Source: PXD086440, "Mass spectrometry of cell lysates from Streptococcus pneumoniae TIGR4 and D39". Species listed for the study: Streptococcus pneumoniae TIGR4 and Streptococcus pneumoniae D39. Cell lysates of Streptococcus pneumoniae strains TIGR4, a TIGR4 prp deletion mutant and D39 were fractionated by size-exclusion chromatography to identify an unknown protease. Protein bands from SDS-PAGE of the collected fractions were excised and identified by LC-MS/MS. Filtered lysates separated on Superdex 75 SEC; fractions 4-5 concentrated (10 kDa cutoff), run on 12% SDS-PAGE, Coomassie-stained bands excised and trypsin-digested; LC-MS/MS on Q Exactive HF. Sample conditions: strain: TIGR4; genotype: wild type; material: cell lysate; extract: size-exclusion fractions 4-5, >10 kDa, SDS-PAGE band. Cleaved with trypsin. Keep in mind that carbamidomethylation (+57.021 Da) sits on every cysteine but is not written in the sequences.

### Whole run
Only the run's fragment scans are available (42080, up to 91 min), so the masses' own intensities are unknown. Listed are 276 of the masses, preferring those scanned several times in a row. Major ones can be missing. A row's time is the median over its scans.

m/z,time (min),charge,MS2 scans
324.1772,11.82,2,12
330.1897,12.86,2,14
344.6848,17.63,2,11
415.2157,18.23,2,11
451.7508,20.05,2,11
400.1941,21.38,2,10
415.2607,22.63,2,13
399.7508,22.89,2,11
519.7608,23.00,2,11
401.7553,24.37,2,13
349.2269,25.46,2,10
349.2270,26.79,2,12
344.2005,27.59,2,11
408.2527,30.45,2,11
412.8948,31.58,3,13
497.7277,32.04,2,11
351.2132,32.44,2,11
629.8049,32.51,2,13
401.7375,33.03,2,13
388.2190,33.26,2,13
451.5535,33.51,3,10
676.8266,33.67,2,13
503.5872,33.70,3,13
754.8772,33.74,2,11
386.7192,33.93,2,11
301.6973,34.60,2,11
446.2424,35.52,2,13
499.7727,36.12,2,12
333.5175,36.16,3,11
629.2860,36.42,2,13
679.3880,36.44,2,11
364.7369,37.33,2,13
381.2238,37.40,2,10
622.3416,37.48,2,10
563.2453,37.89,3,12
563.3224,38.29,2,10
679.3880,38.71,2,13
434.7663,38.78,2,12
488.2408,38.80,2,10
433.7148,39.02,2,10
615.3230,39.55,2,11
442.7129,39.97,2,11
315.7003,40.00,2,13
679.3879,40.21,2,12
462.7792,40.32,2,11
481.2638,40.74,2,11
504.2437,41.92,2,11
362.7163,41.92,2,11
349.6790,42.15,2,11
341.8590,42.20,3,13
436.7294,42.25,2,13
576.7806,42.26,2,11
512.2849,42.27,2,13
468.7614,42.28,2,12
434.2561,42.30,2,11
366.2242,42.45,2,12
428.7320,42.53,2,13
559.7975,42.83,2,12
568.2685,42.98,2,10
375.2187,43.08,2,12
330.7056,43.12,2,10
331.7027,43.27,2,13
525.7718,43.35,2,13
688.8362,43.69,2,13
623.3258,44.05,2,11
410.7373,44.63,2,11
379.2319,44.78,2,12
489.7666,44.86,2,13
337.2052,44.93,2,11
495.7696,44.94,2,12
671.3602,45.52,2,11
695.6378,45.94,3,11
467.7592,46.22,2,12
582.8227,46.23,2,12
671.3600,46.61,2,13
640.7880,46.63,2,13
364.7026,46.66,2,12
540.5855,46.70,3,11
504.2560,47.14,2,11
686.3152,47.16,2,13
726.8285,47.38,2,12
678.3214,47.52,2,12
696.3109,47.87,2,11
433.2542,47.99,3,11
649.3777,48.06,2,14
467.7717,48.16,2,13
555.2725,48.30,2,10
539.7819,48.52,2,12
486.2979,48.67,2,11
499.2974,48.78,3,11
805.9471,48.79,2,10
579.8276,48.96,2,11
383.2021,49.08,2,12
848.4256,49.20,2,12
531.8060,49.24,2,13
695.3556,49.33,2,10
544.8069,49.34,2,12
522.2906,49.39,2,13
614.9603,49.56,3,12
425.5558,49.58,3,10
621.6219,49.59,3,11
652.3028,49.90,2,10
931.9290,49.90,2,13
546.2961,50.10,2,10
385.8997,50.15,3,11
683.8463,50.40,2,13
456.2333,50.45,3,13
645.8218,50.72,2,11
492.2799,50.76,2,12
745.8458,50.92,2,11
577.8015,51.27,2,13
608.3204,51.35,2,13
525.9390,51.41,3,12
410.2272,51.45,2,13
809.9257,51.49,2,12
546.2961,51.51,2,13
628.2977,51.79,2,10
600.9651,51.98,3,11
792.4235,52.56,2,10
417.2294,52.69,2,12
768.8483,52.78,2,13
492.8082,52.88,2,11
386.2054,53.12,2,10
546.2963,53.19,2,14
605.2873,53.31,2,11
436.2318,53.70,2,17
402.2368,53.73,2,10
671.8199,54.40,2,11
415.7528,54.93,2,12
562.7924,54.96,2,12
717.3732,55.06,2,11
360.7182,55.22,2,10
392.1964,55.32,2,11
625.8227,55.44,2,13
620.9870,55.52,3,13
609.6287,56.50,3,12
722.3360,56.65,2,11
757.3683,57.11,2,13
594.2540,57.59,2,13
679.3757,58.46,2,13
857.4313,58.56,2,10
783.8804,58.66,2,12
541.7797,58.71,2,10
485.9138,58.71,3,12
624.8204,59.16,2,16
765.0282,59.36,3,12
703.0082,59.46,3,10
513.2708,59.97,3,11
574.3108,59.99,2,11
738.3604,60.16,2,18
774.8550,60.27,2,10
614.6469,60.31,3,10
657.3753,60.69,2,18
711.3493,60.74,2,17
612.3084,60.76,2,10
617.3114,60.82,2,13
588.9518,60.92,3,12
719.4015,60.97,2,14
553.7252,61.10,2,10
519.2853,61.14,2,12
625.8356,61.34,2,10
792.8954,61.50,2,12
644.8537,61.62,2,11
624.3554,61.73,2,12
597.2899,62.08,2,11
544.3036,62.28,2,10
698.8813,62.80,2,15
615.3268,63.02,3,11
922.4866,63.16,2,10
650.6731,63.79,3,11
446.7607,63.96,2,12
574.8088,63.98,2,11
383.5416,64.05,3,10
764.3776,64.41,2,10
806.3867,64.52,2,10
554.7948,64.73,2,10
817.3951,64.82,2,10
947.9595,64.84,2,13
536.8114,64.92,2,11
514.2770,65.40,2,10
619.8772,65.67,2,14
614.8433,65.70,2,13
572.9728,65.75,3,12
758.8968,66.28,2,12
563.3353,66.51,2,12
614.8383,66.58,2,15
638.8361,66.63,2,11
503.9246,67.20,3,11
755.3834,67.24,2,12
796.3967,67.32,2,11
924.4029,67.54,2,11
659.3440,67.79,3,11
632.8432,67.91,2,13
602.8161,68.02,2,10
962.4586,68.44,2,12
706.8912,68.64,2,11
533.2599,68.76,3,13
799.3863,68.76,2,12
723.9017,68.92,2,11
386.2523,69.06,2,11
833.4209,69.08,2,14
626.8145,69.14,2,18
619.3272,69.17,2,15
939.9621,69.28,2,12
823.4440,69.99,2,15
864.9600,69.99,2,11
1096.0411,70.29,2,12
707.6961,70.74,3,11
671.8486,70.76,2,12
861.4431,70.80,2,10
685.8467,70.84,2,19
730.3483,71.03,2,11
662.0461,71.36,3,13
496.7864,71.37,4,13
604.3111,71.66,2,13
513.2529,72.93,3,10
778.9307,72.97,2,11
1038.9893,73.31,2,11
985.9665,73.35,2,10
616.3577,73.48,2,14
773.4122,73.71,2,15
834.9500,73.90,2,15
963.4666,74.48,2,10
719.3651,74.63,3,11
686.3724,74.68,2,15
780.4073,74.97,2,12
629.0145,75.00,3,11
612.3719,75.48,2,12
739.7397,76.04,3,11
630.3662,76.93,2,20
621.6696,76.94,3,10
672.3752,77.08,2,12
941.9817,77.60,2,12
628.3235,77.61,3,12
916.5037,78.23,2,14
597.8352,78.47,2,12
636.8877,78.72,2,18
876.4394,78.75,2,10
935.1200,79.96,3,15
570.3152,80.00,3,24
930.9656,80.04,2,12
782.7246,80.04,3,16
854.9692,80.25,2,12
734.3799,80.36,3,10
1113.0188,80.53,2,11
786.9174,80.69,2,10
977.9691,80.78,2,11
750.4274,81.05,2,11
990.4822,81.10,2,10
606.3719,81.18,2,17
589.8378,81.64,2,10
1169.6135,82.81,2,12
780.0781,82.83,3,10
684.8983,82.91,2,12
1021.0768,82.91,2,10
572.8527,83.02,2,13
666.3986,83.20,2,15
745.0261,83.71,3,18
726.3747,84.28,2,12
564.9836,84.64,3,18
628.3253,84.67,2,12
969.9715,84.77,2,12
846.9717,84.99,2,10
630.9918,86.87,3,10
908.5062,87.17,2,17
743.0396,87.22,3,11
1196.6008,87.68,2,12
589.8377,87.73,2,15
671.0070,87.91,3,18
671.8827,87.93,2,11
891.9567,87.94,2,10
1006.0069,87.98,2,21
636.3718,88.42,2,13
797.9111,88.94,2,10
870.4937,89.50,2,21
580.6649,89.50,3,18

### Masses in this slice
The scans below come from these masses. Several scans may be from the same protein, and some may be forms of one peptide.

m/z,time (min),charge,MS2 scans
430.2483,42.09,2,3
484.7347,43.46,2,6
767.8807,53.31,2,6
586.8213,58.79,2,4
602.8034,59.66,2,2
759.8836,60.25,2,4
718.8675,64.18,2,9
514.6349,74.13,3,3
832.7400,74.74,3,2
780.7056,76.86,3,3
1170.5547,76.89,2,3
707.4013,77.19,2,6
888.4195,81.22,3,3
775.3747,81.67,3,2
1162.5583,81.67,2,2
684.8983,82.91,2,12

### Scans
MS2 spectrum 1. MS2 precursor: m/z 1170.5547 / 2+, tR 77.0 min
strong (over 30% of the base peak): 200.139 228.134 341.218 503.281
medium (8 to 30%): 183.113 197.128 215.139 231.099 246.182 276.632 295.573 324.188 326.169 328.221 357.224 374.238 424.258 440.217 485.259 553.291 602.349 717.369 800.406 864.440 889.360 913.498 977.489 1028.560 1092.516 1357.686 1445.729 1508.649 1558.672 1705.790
Best match: NLLTEFNSNNTDLM[Oxidation]DVEQVK
ID confidence: probable
Protein: UDP-glucose 4-epimerase (cap4J, A0A0H2UNF8)
Fragment annotation: 197.128 [internal LT-18], 200.139 [a(2)], 215.139 [internal LT], 228.134 [b(2)], 246.182 [y(2)], 324.188 [b(3)-17], 328.221 [internal LLT], 341.218 [b(3)], 374.238 [y(3)], 424.258 [b(4)-18], 503.281 [y(4)], 553.291 [b(5)-18], 602.349 [y(5)], 717.369 [y(6)], 913.498 [y(8)-64], 977.489 [y(8)], 1092.516 [y(9)], 1705.790 [y(15)-64]

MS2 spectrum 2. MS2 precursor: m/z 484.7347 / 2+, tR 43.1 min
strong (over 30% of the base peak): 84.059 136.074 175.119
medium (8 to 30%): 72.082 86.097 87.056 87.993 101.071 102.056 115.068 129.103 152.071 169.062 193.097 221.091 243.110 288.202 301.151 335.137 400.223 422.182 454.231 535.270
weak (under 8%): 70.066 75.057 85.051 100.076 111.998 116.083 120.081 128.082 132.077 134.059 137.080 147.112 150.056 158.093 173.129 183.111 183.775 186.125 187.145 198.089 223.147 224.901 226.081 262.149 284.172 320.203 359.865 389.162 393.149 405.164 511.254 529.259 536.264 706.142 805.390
Best match: YGNVLCSR
ID confidence: secure
Protein: UDP-glucose 4-epimerase (cap4J, A0A0H2UNF8)
Fragment annotation: 72.082 [immonium V], 86.097 [immonium L/I], 87.056 [immonium N], 136.074 [immonium Y], 158.093 [y(1)-17], 175.119 [y(1)], 193.097 [a(2)], 221.091 [b(2)], 262.149 [y(2)], 335.137 [b(3)], 422.182 [y(3)], 535.270 [y(4)], 805.390 [y(7)]

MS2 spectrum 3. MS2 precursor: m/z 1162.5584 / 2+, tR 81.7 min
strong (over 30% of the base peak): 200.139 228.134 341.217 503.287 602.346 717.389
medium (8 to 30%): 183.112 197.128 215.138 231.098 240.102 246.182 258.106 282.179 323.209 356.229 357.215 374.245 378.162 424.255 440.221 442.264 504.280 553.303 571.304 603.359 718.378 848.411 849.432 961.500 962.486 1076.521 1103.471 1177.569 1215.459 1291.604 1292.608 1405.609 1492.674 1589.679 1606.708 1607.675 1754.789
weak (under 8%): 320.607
Compared with scan 1, this peptide measures about 15.99 Da lighter. Shared peaks include scan 1's b(2), b(3), y(2), y(3), y(4) and y(5). Shifted by that mass: that scan's y(8) to 961.500, y(9) to 1076.521.
Best match: NLLTEFNSNNTDLMDVEQVK
ID confidence: secure
Protein: UDP-glucose 4-epimerase (cap4J, A0A0H2UNF8)
Fragment annotation: 197.128 [internal LT-18], 200.139 [a(2)], 215.138 [internal LT], 228.134 [b(2)], 231.098 [internal TE], 246.182 [y(2)], 258.106 [internal EQ], 323.209 [b(3)-18], 341.217 [b(3)], 356.229 [y(3)-18], 357.215 [y(3)-17], 374.245 [y(3)], 378.162 [internal TEF], 424.255 [b(4)-18], 442.264 [b(4)], 503.287 [y(4)], 553.303 [b(5)-18], 571.304 [b(5)], 602.346 [y(5)], 717.389 [y(6)], 718.378 [b(6)], 848.411 [y(7)], 961.500 [y(8)], 1076.521 [y(9)], 1177.569 [y(10)], 1291.604 [y(11)], 1292.608 [y(11) isotope], 1492.674 [y(13)], 1606.708 [y(14)]

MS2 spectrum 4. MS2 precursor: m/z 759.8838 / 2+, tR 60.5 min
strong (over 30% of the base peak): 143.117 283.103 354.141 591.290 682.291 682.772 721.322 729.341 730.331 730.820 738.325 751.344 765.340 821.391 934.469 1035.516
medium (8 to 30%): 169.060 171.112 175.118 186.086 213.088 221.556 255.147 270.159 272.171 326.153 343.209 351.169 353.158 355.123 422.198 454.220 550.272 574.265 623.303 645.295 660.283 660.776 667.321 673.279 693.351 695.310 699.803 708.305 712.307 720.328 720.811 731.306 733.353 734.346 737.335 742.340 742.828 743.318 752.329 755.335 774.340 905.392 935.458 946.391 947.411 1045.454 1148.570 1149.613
Best match: QGNALTITEPSMTR
ID confidence: secure
Protein: UDP-glucose 4-epimerase (cap4J, A0A0H2UNF8)
Fragment annotation: 169.060 [b(2)-17], 175.118 [y(1)], 186.086 [b(2)], 283.103 [b(3)-17], 353.158 [b(4)-18], 354.141 [b(4)-17], 574.265 [y(5)-17], 591.290 [y(5)], 720.328 [y(6)], 821.391 [y(7)], 934.469 [y(8)], 1035.516 [y(9)]

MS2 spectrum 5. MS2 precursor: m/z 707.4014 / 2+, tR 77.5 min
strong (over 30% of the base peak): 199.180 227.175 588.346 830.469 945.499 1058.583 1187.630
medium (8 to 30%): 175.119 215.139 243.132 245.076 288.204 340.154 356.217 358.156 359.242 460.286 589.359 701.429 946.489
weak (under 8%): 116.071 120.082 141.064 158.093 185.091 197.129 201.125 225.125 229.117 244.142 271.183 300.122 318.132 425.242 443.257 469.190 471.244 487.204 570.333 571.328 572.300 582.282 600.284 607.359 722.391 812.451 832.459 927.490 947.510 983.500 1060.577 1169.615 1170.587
Best match: LLELDEIQTAIR
ID confidence: secure
Protein: UDP-glucose 4-epimerase (cap4J, A0A0H2UNF8)
Fragment annotation: 158.093 [y(1)-17], 175.119 [y(1)], 199.180 [a(2)], 201.125 [internal LD-28], 215.139 [internal LE-28], 225.125 [internal LE-18], 227.175 [b(2)], 229.117 [internal LD], 243.132 [internal LE], 245.076 [internal DE], 288.204 [y(2)], 356.217 [b(3)], 359.242 [y(3)], 443.257 [y(4)-17], 460.286 [y(4)], 471.244 [internal LELD], 487.204 [internal ELDE], 570.333 [y(5)-18], 588.346 [y(5)], 701.429 [y(6)], 830.469 [y(7)], 927.490 [y(8)-18], 945.499 [y(8)], 1058.583 [y(9)], 1169.615 [y(10)-18], 1170.587 [y(10)-17], 1187.630 [y(10)]

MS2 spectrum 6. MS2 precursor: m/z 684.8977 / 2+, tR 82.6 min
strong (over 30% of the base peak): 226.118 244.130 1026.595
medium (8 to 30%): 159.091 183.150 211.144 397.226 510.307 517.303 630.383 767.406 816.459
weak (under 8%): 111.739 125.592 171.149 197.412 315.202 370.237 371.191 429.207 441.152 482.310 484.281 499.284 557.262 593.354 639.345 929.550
Best match: GSVVPLWIEQIK
ID confidence: secure
Protein: UDP-glucose 4-epimerase (cap4J, A0A0H2UNF8)
Fragment annotation: 159.091 [immonium W], 183.150 [internal PL-28], 211.144 [internal PL], 226.118 [b(3)-18], 244.130 [b(3)], 371.191 [internal IEQ], 397.226 [internal PLW], 484.281 [internal IEQI], 499.284 [y(4)-18], 510.307 [internal PLWI], 517.303 [y(4)], 630.383 [y(5)], 767.406 [internal PLWIEQ], 816.459 [y(6)], 929.550 [y(7)], 1026.595 [y(8)]

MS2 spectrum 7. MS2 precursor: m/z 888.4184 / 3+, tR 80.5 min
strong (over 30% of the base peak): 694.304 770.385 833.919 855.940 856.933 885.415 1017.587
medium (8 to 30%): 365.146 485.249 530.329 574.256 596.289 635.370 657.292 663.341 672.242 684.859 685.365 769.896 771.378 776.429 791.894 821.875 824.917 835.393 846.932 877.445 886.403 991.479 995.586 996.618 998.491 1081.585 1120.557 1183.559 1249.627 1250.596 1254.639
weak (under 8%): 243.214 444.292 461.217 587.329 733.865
Best match: RYETLLTNEECANAIDLGDFYR
ID confidence: probable
Protein: UDP-glucose 4-epimerase (cap4J, A0A0H2UNF8)
Fragment annotation: 485.249 [y(3)], 657.292 [y(5)], 663.341 [b(5)], 770.385 [y(6)], 776.429 [b(6)], 885.415 [y(7)], 998.491 [y(8)], 1120.557 [b(9)], 1183.559 [y(10)], 1249.627 [b(10)]

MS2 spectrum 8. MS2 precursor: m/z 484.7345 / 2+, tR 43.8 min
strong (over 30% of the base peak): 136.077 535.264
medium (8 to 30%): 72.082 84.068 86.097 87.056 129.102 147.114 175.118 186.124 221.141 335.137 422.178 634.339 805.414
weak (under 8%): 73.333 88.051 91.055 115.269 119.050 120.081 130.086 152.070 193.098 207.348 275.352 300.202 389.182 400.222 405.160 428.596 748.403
Same precursor as scan 2. The peaks in common include scan 2's b(3), y(1), y(3) and y(4).
Best match: YGNVLCSR
ID confidence: secure
Protein: UDP-glucose 4-epimerase (cap4J, A0A0H2UNF8)
Fragment annotation: 72.082 [immonium V], 86.097 [immonium L/I], 87.056 [immonium N], 136.077 [immonium Y], 175.118 [y(1)], 193.098 [a(2)], 335.137 [b(3)], 405.160 [y(3)-17], 422.178 [y(3)], 535.264 [y(4)], 634.339 [y(5)], 805.414 [y(7)]

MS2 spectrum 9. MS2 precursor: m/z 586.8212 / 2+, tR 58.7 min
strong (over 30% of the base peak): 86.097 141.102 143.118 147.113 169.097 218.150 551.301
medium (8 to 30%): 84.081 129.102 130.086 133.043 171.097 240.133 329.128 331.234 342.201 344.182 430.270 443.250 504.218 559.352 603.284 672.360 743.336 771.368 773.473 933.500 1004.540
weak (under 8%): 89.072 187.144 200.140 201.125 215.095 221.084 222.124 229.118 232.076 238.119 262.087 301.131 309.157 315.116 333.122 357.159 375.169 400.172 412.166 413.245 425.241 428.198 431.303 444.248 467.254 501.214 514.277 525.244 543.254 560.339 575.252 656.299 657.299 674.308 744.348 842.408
Best match: APACTIEVLAK
ID confidence: secure
Protein: UDP-glucose 4-epimerase (cap4J, A0A0H2UNF8)
Fragment annotation: 84.081 [immonium K-17], 86.097 [immonium L/I], 129.102 [y(1)-18], 130.086 [y(1)-17], 133.043 [immonium C(cam)], 141.102 [a(2)], 147.113 [y(1)], 169.097 [b(2)], 200.140 [y(2)-18], 201.125 [y(2)-17], 218.150 [y(2)], 222.124 [b(3)-18], 229.118 [internal EV], 232.076 [internal AC], 240.133 [b(3)], 262.087 [internal CT], 329.128 [internal PAC], 331.234 [y(3)], 333.122 [internal ACT], 342.201 [internal IEV], 344.182 [internal TIE], 357.159 [internal CTI-18], 375.169 [internal CTI], 400.172 [b(4)], 443.250 [internal TIEV], 467.254 [y(8)^2], 501.214 [b(5)], 551.301 [y(10)^2], 559.352 [y(5)], 743.336 [b(7)], 773.473 [y(7)], 842.408 [b(8)], 933.500 [y(8)], 1004.540 [y(9)]

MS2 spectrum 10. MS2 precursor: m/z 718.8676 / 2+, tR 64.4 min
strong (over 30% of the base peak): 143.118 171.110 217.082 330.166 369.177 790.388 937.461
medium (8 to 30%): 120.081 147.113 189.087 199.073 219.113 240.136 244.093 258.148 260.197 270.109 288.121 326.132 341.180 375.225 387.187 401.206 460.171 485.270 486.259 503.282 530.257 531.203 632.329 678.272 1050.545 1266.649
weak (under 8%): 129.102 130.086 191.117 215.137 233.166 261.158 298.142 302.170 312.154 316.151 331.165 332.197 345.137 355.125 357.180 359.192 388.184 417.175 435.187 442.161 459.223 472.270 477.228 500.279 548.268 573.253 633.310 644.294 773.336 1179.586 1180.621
Best match: AVSEIFASEQDIK
ID confidence: secure
Protein: UDP-glucose 4-epimerase (cap4J, A0A0H2UNF8)
Fragment annotation: 120.081 [immonium F], 129.102 [y(1)-18], 130.086 [y(1)-17], 143.118 [a(2)], 147.113 [y(1)], 171.110 [b(2)], 189.087 [internal SE-28], 191.117 [internal FA-28], 199.073 [internal SE-18], 217.082 [internal SE], 219.113 [internal FA], 233.166 [internal IF-28], 240.136 [b(3)-18], 244.093 [internal QD], 258.148 [b(3)], 260.197 [y(2)], 261.158 [internal IF], 270.109 [internal ASE-18], 288.121 [internal ASE], 298.142 [internal VSE-18], 312.154 [internal SEI-18], 316.151 [internal VSE], 330.166 [internal SEI], 332.197 [internal IFA], 359.192 [a(4)], 369.177 [b(4)-18], 375.225 [y(3)], 387.187 [b(4)], 435.187 [internal FASE], 485.270 [y(4)-18], 486.259 [y(4)-17], 500.279 [b(5)], 503.282 [y(4)], 632.329 [y(5)], 790.388 [y(7)], 937.461 [y(8)], 1050.545 [y(9)], 1179.586 [y(10)]

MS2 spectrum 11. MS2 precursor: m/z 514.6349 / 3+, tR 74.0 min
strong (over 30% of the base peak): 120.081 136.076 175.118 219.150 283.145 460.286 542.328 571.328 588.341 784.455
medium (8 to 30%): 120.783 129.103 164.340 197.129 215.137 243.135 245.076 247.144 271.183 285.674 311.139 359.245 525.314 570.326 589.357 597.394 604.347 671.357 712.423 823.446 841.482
Compared with scan 5, this peptide measures about 128.09 Da heavier. The peaks in common include scan 5's y(1), y(3), y(4) and y(5).
Best match: KLLELDEIQTAIR
ID confidence: secure
Protein: UDP-glucose 4-epimerase (cap4J, A0A0H2UNF8)
Fragment annotation: 175.118 [y(1)], 285.674 [y(5)-18^2], 359.245 [y(3)], 460.286 [y(4)], 570.326 [y(5)-18], 571.328 [y(5)-17], 588.341 [y(5)], 597.394 [b(5)], 712.423 [b(6)], 823.446 [b(7)-18]

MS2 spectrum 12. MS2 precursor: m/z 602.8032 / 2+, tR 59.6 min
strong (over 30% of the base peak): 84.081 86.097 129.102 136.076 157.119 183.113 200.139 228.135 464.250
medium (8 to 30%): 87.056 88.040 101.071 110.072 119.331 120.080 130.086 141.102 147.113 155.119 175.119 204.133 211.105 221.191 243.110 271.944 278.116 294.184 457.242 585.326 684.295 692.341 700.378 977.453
Best match: NLNYDKYFK
ID confidence: secure
Protein: UDP-glucose 4-epimerase (cap4J, A0A0H2UNF8)
Fragment annotation: 84.081 [immonium K-17], 86.097 [immonium L/I], 87.056 [a(1)], 88.040 [immonium D], 120.080 [immonium F], 129.102 [y(1)-18], 130.086 [y(1)-17], 136.076 [immonium Y], 147.113 [y(1)], 200.139 [a(2)], 211.105 [b(2)-17], 228.135 [b(2)], 278.116 [internal NY], 294.184 [y(2)], 457.242 [y(3)], 700.378 [y(5)], 977.453 [y(7)]

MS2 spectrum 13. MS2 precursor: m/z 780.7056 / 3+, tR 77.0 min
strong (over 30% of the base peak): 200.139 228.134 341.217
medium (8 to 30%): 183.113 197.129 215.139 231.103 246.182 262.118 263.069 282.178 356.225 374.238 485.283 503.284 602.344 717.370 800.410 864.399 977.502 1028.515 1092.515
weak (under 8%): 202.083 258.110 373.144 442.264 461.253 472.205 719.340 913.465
Same neutral mass as scan 1, at another charge and at about the same time. Shared peaks include scan 1's b(3), y(2), y(3), y(4), y(5), y(6), y(8) and y(9).
Best match: NLLTEFNSNNTDLM[Oxidation]DVEQVK
ID confidence: secure
Protein: UDP-glucose 4-epimerase (cap4J, A0A0H2UNF8)
Fragment annotation: 197.129 [internal LT-18], 200.139 [a(2)], 202.083 [internal NS], 215.139 [internal LT], 228.134 [b(2)], 246.182 [y(2)], 262.118 [internal FN], 263.069 [internal M[Oxidation]D], 341.217 [b(3)], 374.238 [y(3)], 442.264 [b(4)], 472.205 [internal DVEQ], 503.284 [y(4)], 602.344 [y(5)], 717.370 [y(6)], 800.410 [y(7)-64], 864.399 [y(7)], 977.502 [y(8)], 1092.515 [y(9)]

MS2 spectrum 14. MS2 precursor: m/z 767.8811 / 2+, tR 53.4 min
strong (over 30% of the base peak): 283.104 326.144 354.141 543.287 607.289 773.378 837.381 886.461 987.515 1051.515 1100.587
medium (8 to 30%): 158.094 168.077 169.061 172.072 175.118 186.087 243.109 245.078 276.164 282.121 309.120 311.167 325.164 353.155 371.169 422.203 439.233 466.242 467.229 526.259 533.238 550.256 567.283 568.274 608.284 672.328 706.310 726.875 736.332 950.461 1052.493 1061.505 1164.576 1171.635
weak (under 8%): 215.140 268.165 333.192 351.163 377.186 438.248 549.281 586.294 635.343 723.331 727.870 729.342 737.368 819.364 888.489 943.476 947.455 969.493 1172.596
Against scan 4, the neutral mass is about 15.99 Da heavier. Recurring here: that scan's b(2) and y(1). Moved by the same mass: that scan's y(5) to 607.289, y(6) to 736.332, y(7) to 837.381, y(8) to 950.461, y(9) to 1051.515.
Best match: QGNALTITEPSM[Oxidation]TR
ID confidence: secure
Protein: UDP-glucose 4-epimerase (cap4J, A0A0H2UNF8)
Fragment annotation: 158.094 [a(2)], 168.077 [b(2)-18], 169.061 [b(2)-17], 172.072 [internal GN], 175.118 [y(1)], 186.087 [b(2)], 215.140 [internal LT], 243.109 [internal GNA], 276.164 [y(2)], 282.121 [b(3)-18], 283.104 [b(3)-17], 353.155 [b(4)-18], 354.141 [b(4)-17], 371.169 [b(4)], 466.242 [b(5)-18], 467.229 [b(5)-17], 526.259 [y(9)^2], 543.287 [y(5)-64], 567.283 [b(6)-18], 568.274 [b(6)-17], 607.289 [y(5)], 672.328 [y(6)-64], 736.332 [y(6)], 773.378 [y(7)-64], 819.364 [y(7)-18], 837.381 [y(7)], 886.461 [y(8)-64], 950.461 [y(8)], 987.515 [y(9)-64], 1051.515 [y(9)], 1164.576 [y(10)], 1171.635 [y(11)-64]

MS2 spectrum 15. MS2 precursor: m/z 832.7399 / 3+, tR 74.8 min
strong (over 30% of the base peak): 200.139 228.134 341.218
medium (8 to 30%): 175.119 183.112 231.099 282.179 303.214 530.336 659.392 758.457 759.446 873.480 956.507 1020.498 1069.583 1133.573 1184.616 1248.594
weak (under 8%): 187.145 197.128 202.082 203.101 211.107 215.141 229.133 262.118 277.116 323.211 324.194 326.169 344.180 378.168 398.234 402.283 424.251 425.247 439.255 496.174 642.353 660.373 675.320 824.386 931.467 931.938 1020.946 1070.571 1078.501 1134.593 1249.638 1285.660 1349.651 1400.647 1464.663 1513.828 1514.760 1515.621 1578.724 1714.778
Relative to scan 13, the neutral mass is about 156.10 Da heavier. The peaks in common include that scan's b(2) and b(3). Moved by the same mass: that scan's y(2) to 402.283 (y(3) here), y(3) to 530.336 (y(4) here), y(4) to 659.392 (y(5) here), y(5) to 758.457 (y(6) here), y(6) to 873.480 (y(7) here).
Best match: NLLTEFNSNNTDLM[Oxidation]DVEQVKR
ID confidence: secure
Protein: UDP-glucose 4-epimerase (cap4J, A0A0H2UNF8)
Fragment annotation: 175.119 [y(1)], 187.145 [internal LT-28], 197.128 [internal LT-18], 200.139 [a(2)], 202.082 [internal NS], 203.101 [internal TE-28], 211.107 [b(2)-17], 215.141 [internal LT], 228.134 [b(2)], 231.099 [internal TE], 262.118 [internal FN], 277.116 [internal EF], 303.214 [y(2)], 323.211 [b(3)-18], 324.194 [b(3)-17], 326.169 [internal LTE-18], 341.218 [b(3)], 344.180 [internal LTE], 378.168 [internal TEF], 402.283 [y(3)], 424.251 [b(4)-18], 530.336 [y(4)], 642.353 [y(5)-17], 659.392 [y(5)], 758.457 [y(6)], 824.386 [y(14)-17^2], 873.480 [y(7)], 1078.501 [y(18)^2], 1248.594 [b(11)]

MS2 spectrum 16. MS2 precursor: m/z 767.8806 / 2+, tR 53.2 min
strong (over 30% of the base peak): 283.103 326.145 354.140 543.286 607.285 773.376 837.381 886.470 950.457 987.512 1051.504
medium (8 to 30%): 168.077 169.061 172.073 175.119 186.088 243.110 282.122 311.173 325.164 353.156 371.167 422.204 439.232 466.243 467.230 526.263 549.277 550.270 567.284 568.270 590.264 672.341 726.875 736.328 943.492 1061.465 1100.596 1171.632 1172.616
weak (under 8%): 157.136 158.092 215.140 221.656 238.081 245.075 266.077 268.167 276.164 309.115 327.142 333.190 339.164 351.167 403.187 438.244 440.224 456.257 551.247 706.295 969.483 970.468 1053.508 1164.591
Same precursor as scan 14 and at about the same time. Shared peaks include scan 14's y(2), y(5), y(6), y(7), y(8), y(9), y(9)^2 and y(10).
Best match: QGNALTITEPSM[Oxidation]TR
ID confidence: secure
Protein: UDP-glucose 4-epimerase (cap4J, A0A0H2UNF8)
Fragment annotation: 158.092 [a(2)], 168.077 [b(2)-18], 169.061 [b(2)-17], 172.073 [internal GN], 175.119 [y(1)], 186.088 [b(2)], 215.140 [internal LT], 243.110 [internal GNA], 276.164 [y(2)], 282.122 [b(3)-18], 283.103 [b(3)-17], 353.156 [b(4)-18], 354.140 [b(4)-17], 371.167 [b(4)], 466.243 [b(5)-18], 467.230 [b(5)-17], 526.263 [y(9)^2], 543.286 [y(5)-64], 567.284 [b(6)-18], 568.270 [b(6)-17], 590.264 [y(5)-17], 607.285 [y(5)], 736.328 [y(6)], 773.376 [y(7)-64], 837.381 [y(7)], 950.457 [y(8)], 987.512 [y(9)-64], 1051.504 [y(9)], 1100.596 [y(10)-64], 1164.591 [y(10)], 1171.632 [y(11)-64]

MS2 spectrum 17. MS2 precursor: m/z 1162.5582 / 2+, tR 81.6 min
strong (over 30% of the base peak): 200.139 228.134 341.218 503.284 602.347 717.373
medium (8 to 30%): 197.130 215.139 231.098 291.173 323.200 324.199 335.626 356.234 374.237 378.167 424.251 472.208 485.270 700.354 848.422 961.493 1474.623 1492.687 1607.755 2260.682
Same precursor as scan 3 and at about the same time. The peaks in common include scan 3's b(3), y(3), y(4), y(5), y(6), y(7), y(8) and y(13).
Best match: NLLTEFNSNNTDLMDVEQVK
ID confidence: probable
Protein: UDP-glucose 4-epimerase (cap4J, A0A0H2UNF8)
Fragment annotation: 197.130 [internal LT-18], 200.139 [a(2)], 215.139 [internal LT], 228.134 [b(2)], 231.098 [internal TE], 341.218 [b(3)], 374.237 [y(3)], 378.167 [internal TEF], 424.251 [b(4)-18], 485.270 [y(4)-18], 503.284 [y(4)], 602.347 [y(5)], 700.354 [b(6)-18], 717.373 [y(6)], 848.422 [y(7)], 961.493 [y(8)], 1492.687 [y(13)], 1607.755 [b(14)]

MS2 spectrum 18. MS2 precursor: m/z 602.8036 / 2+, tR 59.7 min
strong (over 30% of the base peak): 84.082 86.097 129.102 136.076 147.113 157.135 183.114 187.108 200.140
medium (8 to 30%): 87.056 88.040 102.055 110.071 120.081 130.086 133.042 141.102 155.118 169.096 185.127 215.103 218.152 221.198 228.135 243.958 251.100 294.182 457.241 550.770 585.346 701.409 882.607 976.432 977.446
The same precursor as scan 12 and at about the same time. Recurring here: scan 12's b(2), y(1), y(2) and y(3).
Best match: NLNYDKYFK
ID confidence: secure
Protein: UDP-glucose 4-epimerase (cap4J, A0A0H2UNF8)
Fragment annotation: 84.082 [immonium K-17], 86.097 [immonium L/I], 87.056 [a(1)], 88.040 [immonium D], 120.081 [immonium F], 129.102 [y(1)-18], 130.086 [y(1)-17], 136.076 [immonium Y], 147.113 [y(1)], 200.140 [a(2)], 228.135 [b(2)], 294.182 [y(2)], 457.241 [y(3)], 585.346 [y(4)]

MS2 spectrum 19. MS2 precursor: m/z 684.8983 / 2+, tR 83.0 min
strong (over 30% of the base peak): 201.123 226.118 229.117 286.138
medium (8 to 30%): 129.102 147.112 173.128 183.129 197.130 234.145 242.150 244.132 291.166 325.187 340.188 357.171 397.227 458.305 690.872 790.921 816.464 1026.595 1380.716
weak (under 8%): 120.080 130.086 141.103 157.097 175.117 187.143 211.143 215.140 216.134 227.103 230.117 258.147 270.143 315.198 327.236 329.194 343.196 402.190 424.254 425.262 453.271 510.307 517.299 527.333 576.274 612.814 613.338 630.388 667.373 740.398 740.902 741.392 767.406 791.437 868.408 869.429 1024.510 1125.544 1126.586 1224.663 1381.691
The same precursor as scan 6 and at about the same time. Recurring here: scan 6's b(3), y(4), y(5), y(6) and y(8).
Best match: GSVVPLWIEQIK
ID confidence: secure
Protein: UDP-glucose 4-epimerase (cap4J, A0A0H2UNF8)
Fragment annotation: 129.102 [y(1)-18], 130.086 [y(1)-17], 147.112 [y(1)], 216.134 [a(3)], 226.118 [b(3)-18], 244.132 [b(3)], 325.187 [b(4)-18], 343.196 [b(4)], 517.299 [y(4)], 630.388 [y(5)], 816.464 [y(6)], 1026.595 [y(8)]

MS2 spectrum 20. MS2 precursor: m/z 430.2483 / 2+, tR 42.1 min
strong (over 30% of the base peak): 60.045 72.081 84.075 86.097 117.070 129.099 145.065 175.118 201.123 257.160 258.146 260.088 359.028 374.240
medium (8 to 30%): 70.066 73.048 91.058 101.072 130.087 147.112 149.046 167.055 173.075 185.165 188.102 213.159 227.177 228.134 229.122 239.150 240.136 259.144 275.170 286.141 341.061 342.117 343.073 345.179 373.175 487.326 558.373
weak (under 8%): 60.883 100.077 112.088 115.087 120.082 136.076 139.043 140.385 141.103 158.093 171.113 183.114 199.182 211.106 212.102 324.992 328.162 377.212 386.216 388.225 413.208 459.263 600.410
Best match: SGDILVQK
ID confidence: secure
Protein: UDP-glucose 4-epimerase (cap4J, A0A0H2UNF8)
Fragment annotation: 60.045 [a(1)], 72.081 [immonium V], 86.097 [immonium L/I], 101.072 [immonium Q], 130.087 [y(1)-17], 147.112 [y(1)], 257.160 [y(2)-18], 258.146 [y(2)-17], 260.088 [b(3)], 275.170 [y(2)], 286.141 [internal GDI], 345.179 [a(4)], 373.175 [b(4)], 374.240 [y(3)], 487.326 [y(4)], 600.410 [y(5)]

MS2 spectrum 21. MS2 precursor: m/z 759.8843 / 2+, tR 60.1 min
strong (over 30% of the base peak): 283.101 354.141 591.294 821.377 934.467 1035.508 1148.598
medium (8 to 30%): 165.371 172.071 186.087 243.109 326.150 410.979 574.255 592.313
The same precursor as scan 4 and at about the same time. Recurring here: scan 4's b(2), y(5), y(7), y(8) and y(9).
Best match: QGNALTITEPSMTR
ID confidence: probable
Protein: UDP-glucose 4-epimerase (cap4J, A0A0H2UNF8)
Fragment annotation: 172.071 [internal GN], 186.087 [b(2)], 243.109 [internal GNA], 283.101 [b(3)-17], 354.141 [b(4)-17], 591.294 [y(5)], 821.377 [y(7)], 934.467 [y(8)], 1035.508 [y(9)], 1148.598 [y(10)]

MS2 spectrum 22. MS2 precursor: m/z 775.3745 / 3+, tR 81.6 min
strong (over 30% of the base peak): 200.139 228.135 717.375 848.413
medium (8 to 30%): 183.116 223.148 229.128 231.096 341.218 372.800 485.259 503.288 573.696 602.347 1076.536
The same neutral mass as scan 17, in a different charge state and at about the same time. Recurring here: scan 17's b(2), b(3), y(4), y(5), y(6) and y(7).
Best match: NLLTEFNSNNTDLMDVEQVK
ID confidence: probable
Protein: UDP-glucose 4-epimerase (cap4J, A0A0H2UNF8)
Fragment annotation: 200.139 [a(2)], 228.135 [b(2)], 231.096 [internal TE], 341.218 [b(3)], 503.288 [y(4)], 602.347 [y(5)], 717.375 [y(6)], 848.413 [y(7)], 1076.536 [y(9)]

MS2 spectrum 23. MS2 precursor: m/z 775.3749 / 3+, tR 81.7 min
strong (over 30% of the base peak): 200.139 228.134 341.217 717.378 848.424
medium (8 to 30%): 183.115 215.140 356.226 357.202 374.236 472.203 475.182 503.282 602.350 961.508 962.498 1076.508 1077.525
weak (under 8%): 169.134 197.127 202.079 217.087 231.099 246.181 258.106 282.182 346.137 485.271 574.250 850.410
Same neutral mass as scan 3, at another charge and at about the same time. Recurring here: that scan's b(3), y(2), y(3), y(4), y(5), y(6), y(7) and y(8).
Best match: NLLTEFNSNNTDLMDVEQVK
ID confidence: secure
Protein: UDP-glucose 4-epimerase (cap4J, A0A0H2UNF8)
Fragment annotation: 197.127 [internal LT-18], 200.139 [a(2)], 215.140 [internal LT], 228.134 [b(2)], 231.099 [internal TE], 246.181 [y(2)], 258.106 [internal EQ], 341.217 [b(3)], 356.226 [y(3)-18], 374.236 [y(3)], 472.203 [internal DVEQ], 475.182 [internal DLMD], 485.271 [y(4)-18], 503.282 [y(4)], 602.350 [y(5)], 717.378 [y(6)], 848.424 [y(7)], 961.508 [y(8)]

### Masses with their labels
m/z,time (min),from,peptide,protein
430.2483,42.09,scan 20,SGDILVQK,cap4J
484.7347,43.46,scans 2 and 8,YGNVLCSR,cap4J
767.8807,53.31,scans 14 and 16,QGNALTITEPSM[Oxidation]TR,cap4J
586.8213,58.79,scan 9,APACTIEVLAK,cap4J
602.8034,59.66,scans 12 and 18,NLNYDKYFK,cap4J
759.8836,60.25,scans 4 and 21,QGNALTITEPSMTR,cap4J
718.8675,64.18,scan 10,AVSEIFASEQDIK,cap4J
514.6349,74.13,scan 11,KLLELDEIQTAIR,cap4J
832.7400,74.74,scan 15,NLLTEFNSNNTDLM[Oxidation]DVEQVKR,cap4J
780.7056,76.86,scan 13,NLLTEFNSNNTDLM[Oxidation]DVEQVK,cap4J
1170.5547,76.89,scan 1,NLLTEFNSNNTDLM[Oxidation]DVEQVK,cap4J
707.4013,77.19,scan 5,LLELDEIQTAIR,cap4J
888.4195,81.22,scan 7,RYETLLTNEECANAIDLGDFYR,cap4J
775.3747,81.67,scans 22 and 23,NLLTEFNSNNTDLMDVEQVK,cap4J
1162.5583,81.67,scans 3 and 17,NLLTEFNSNNTDLMDVEQVK,cap4J
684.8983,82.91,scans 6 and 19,GSVVPLWIEQIK,cap4J

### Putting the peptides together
- Scans 1, 2, 3, 4, 5, 6, 7, 8, 9, 10, 11, 12, 13, 14, 15, 16, 17, 18, 19, 20, 21, 22 and 23: 12 peptides of UDP-glucose 4-epimerase (cap4J, A0A0H2UNF8). These scans cover residues 172-205, 226-257, 267-288, 295-303 and 310-343 of its 351 residues.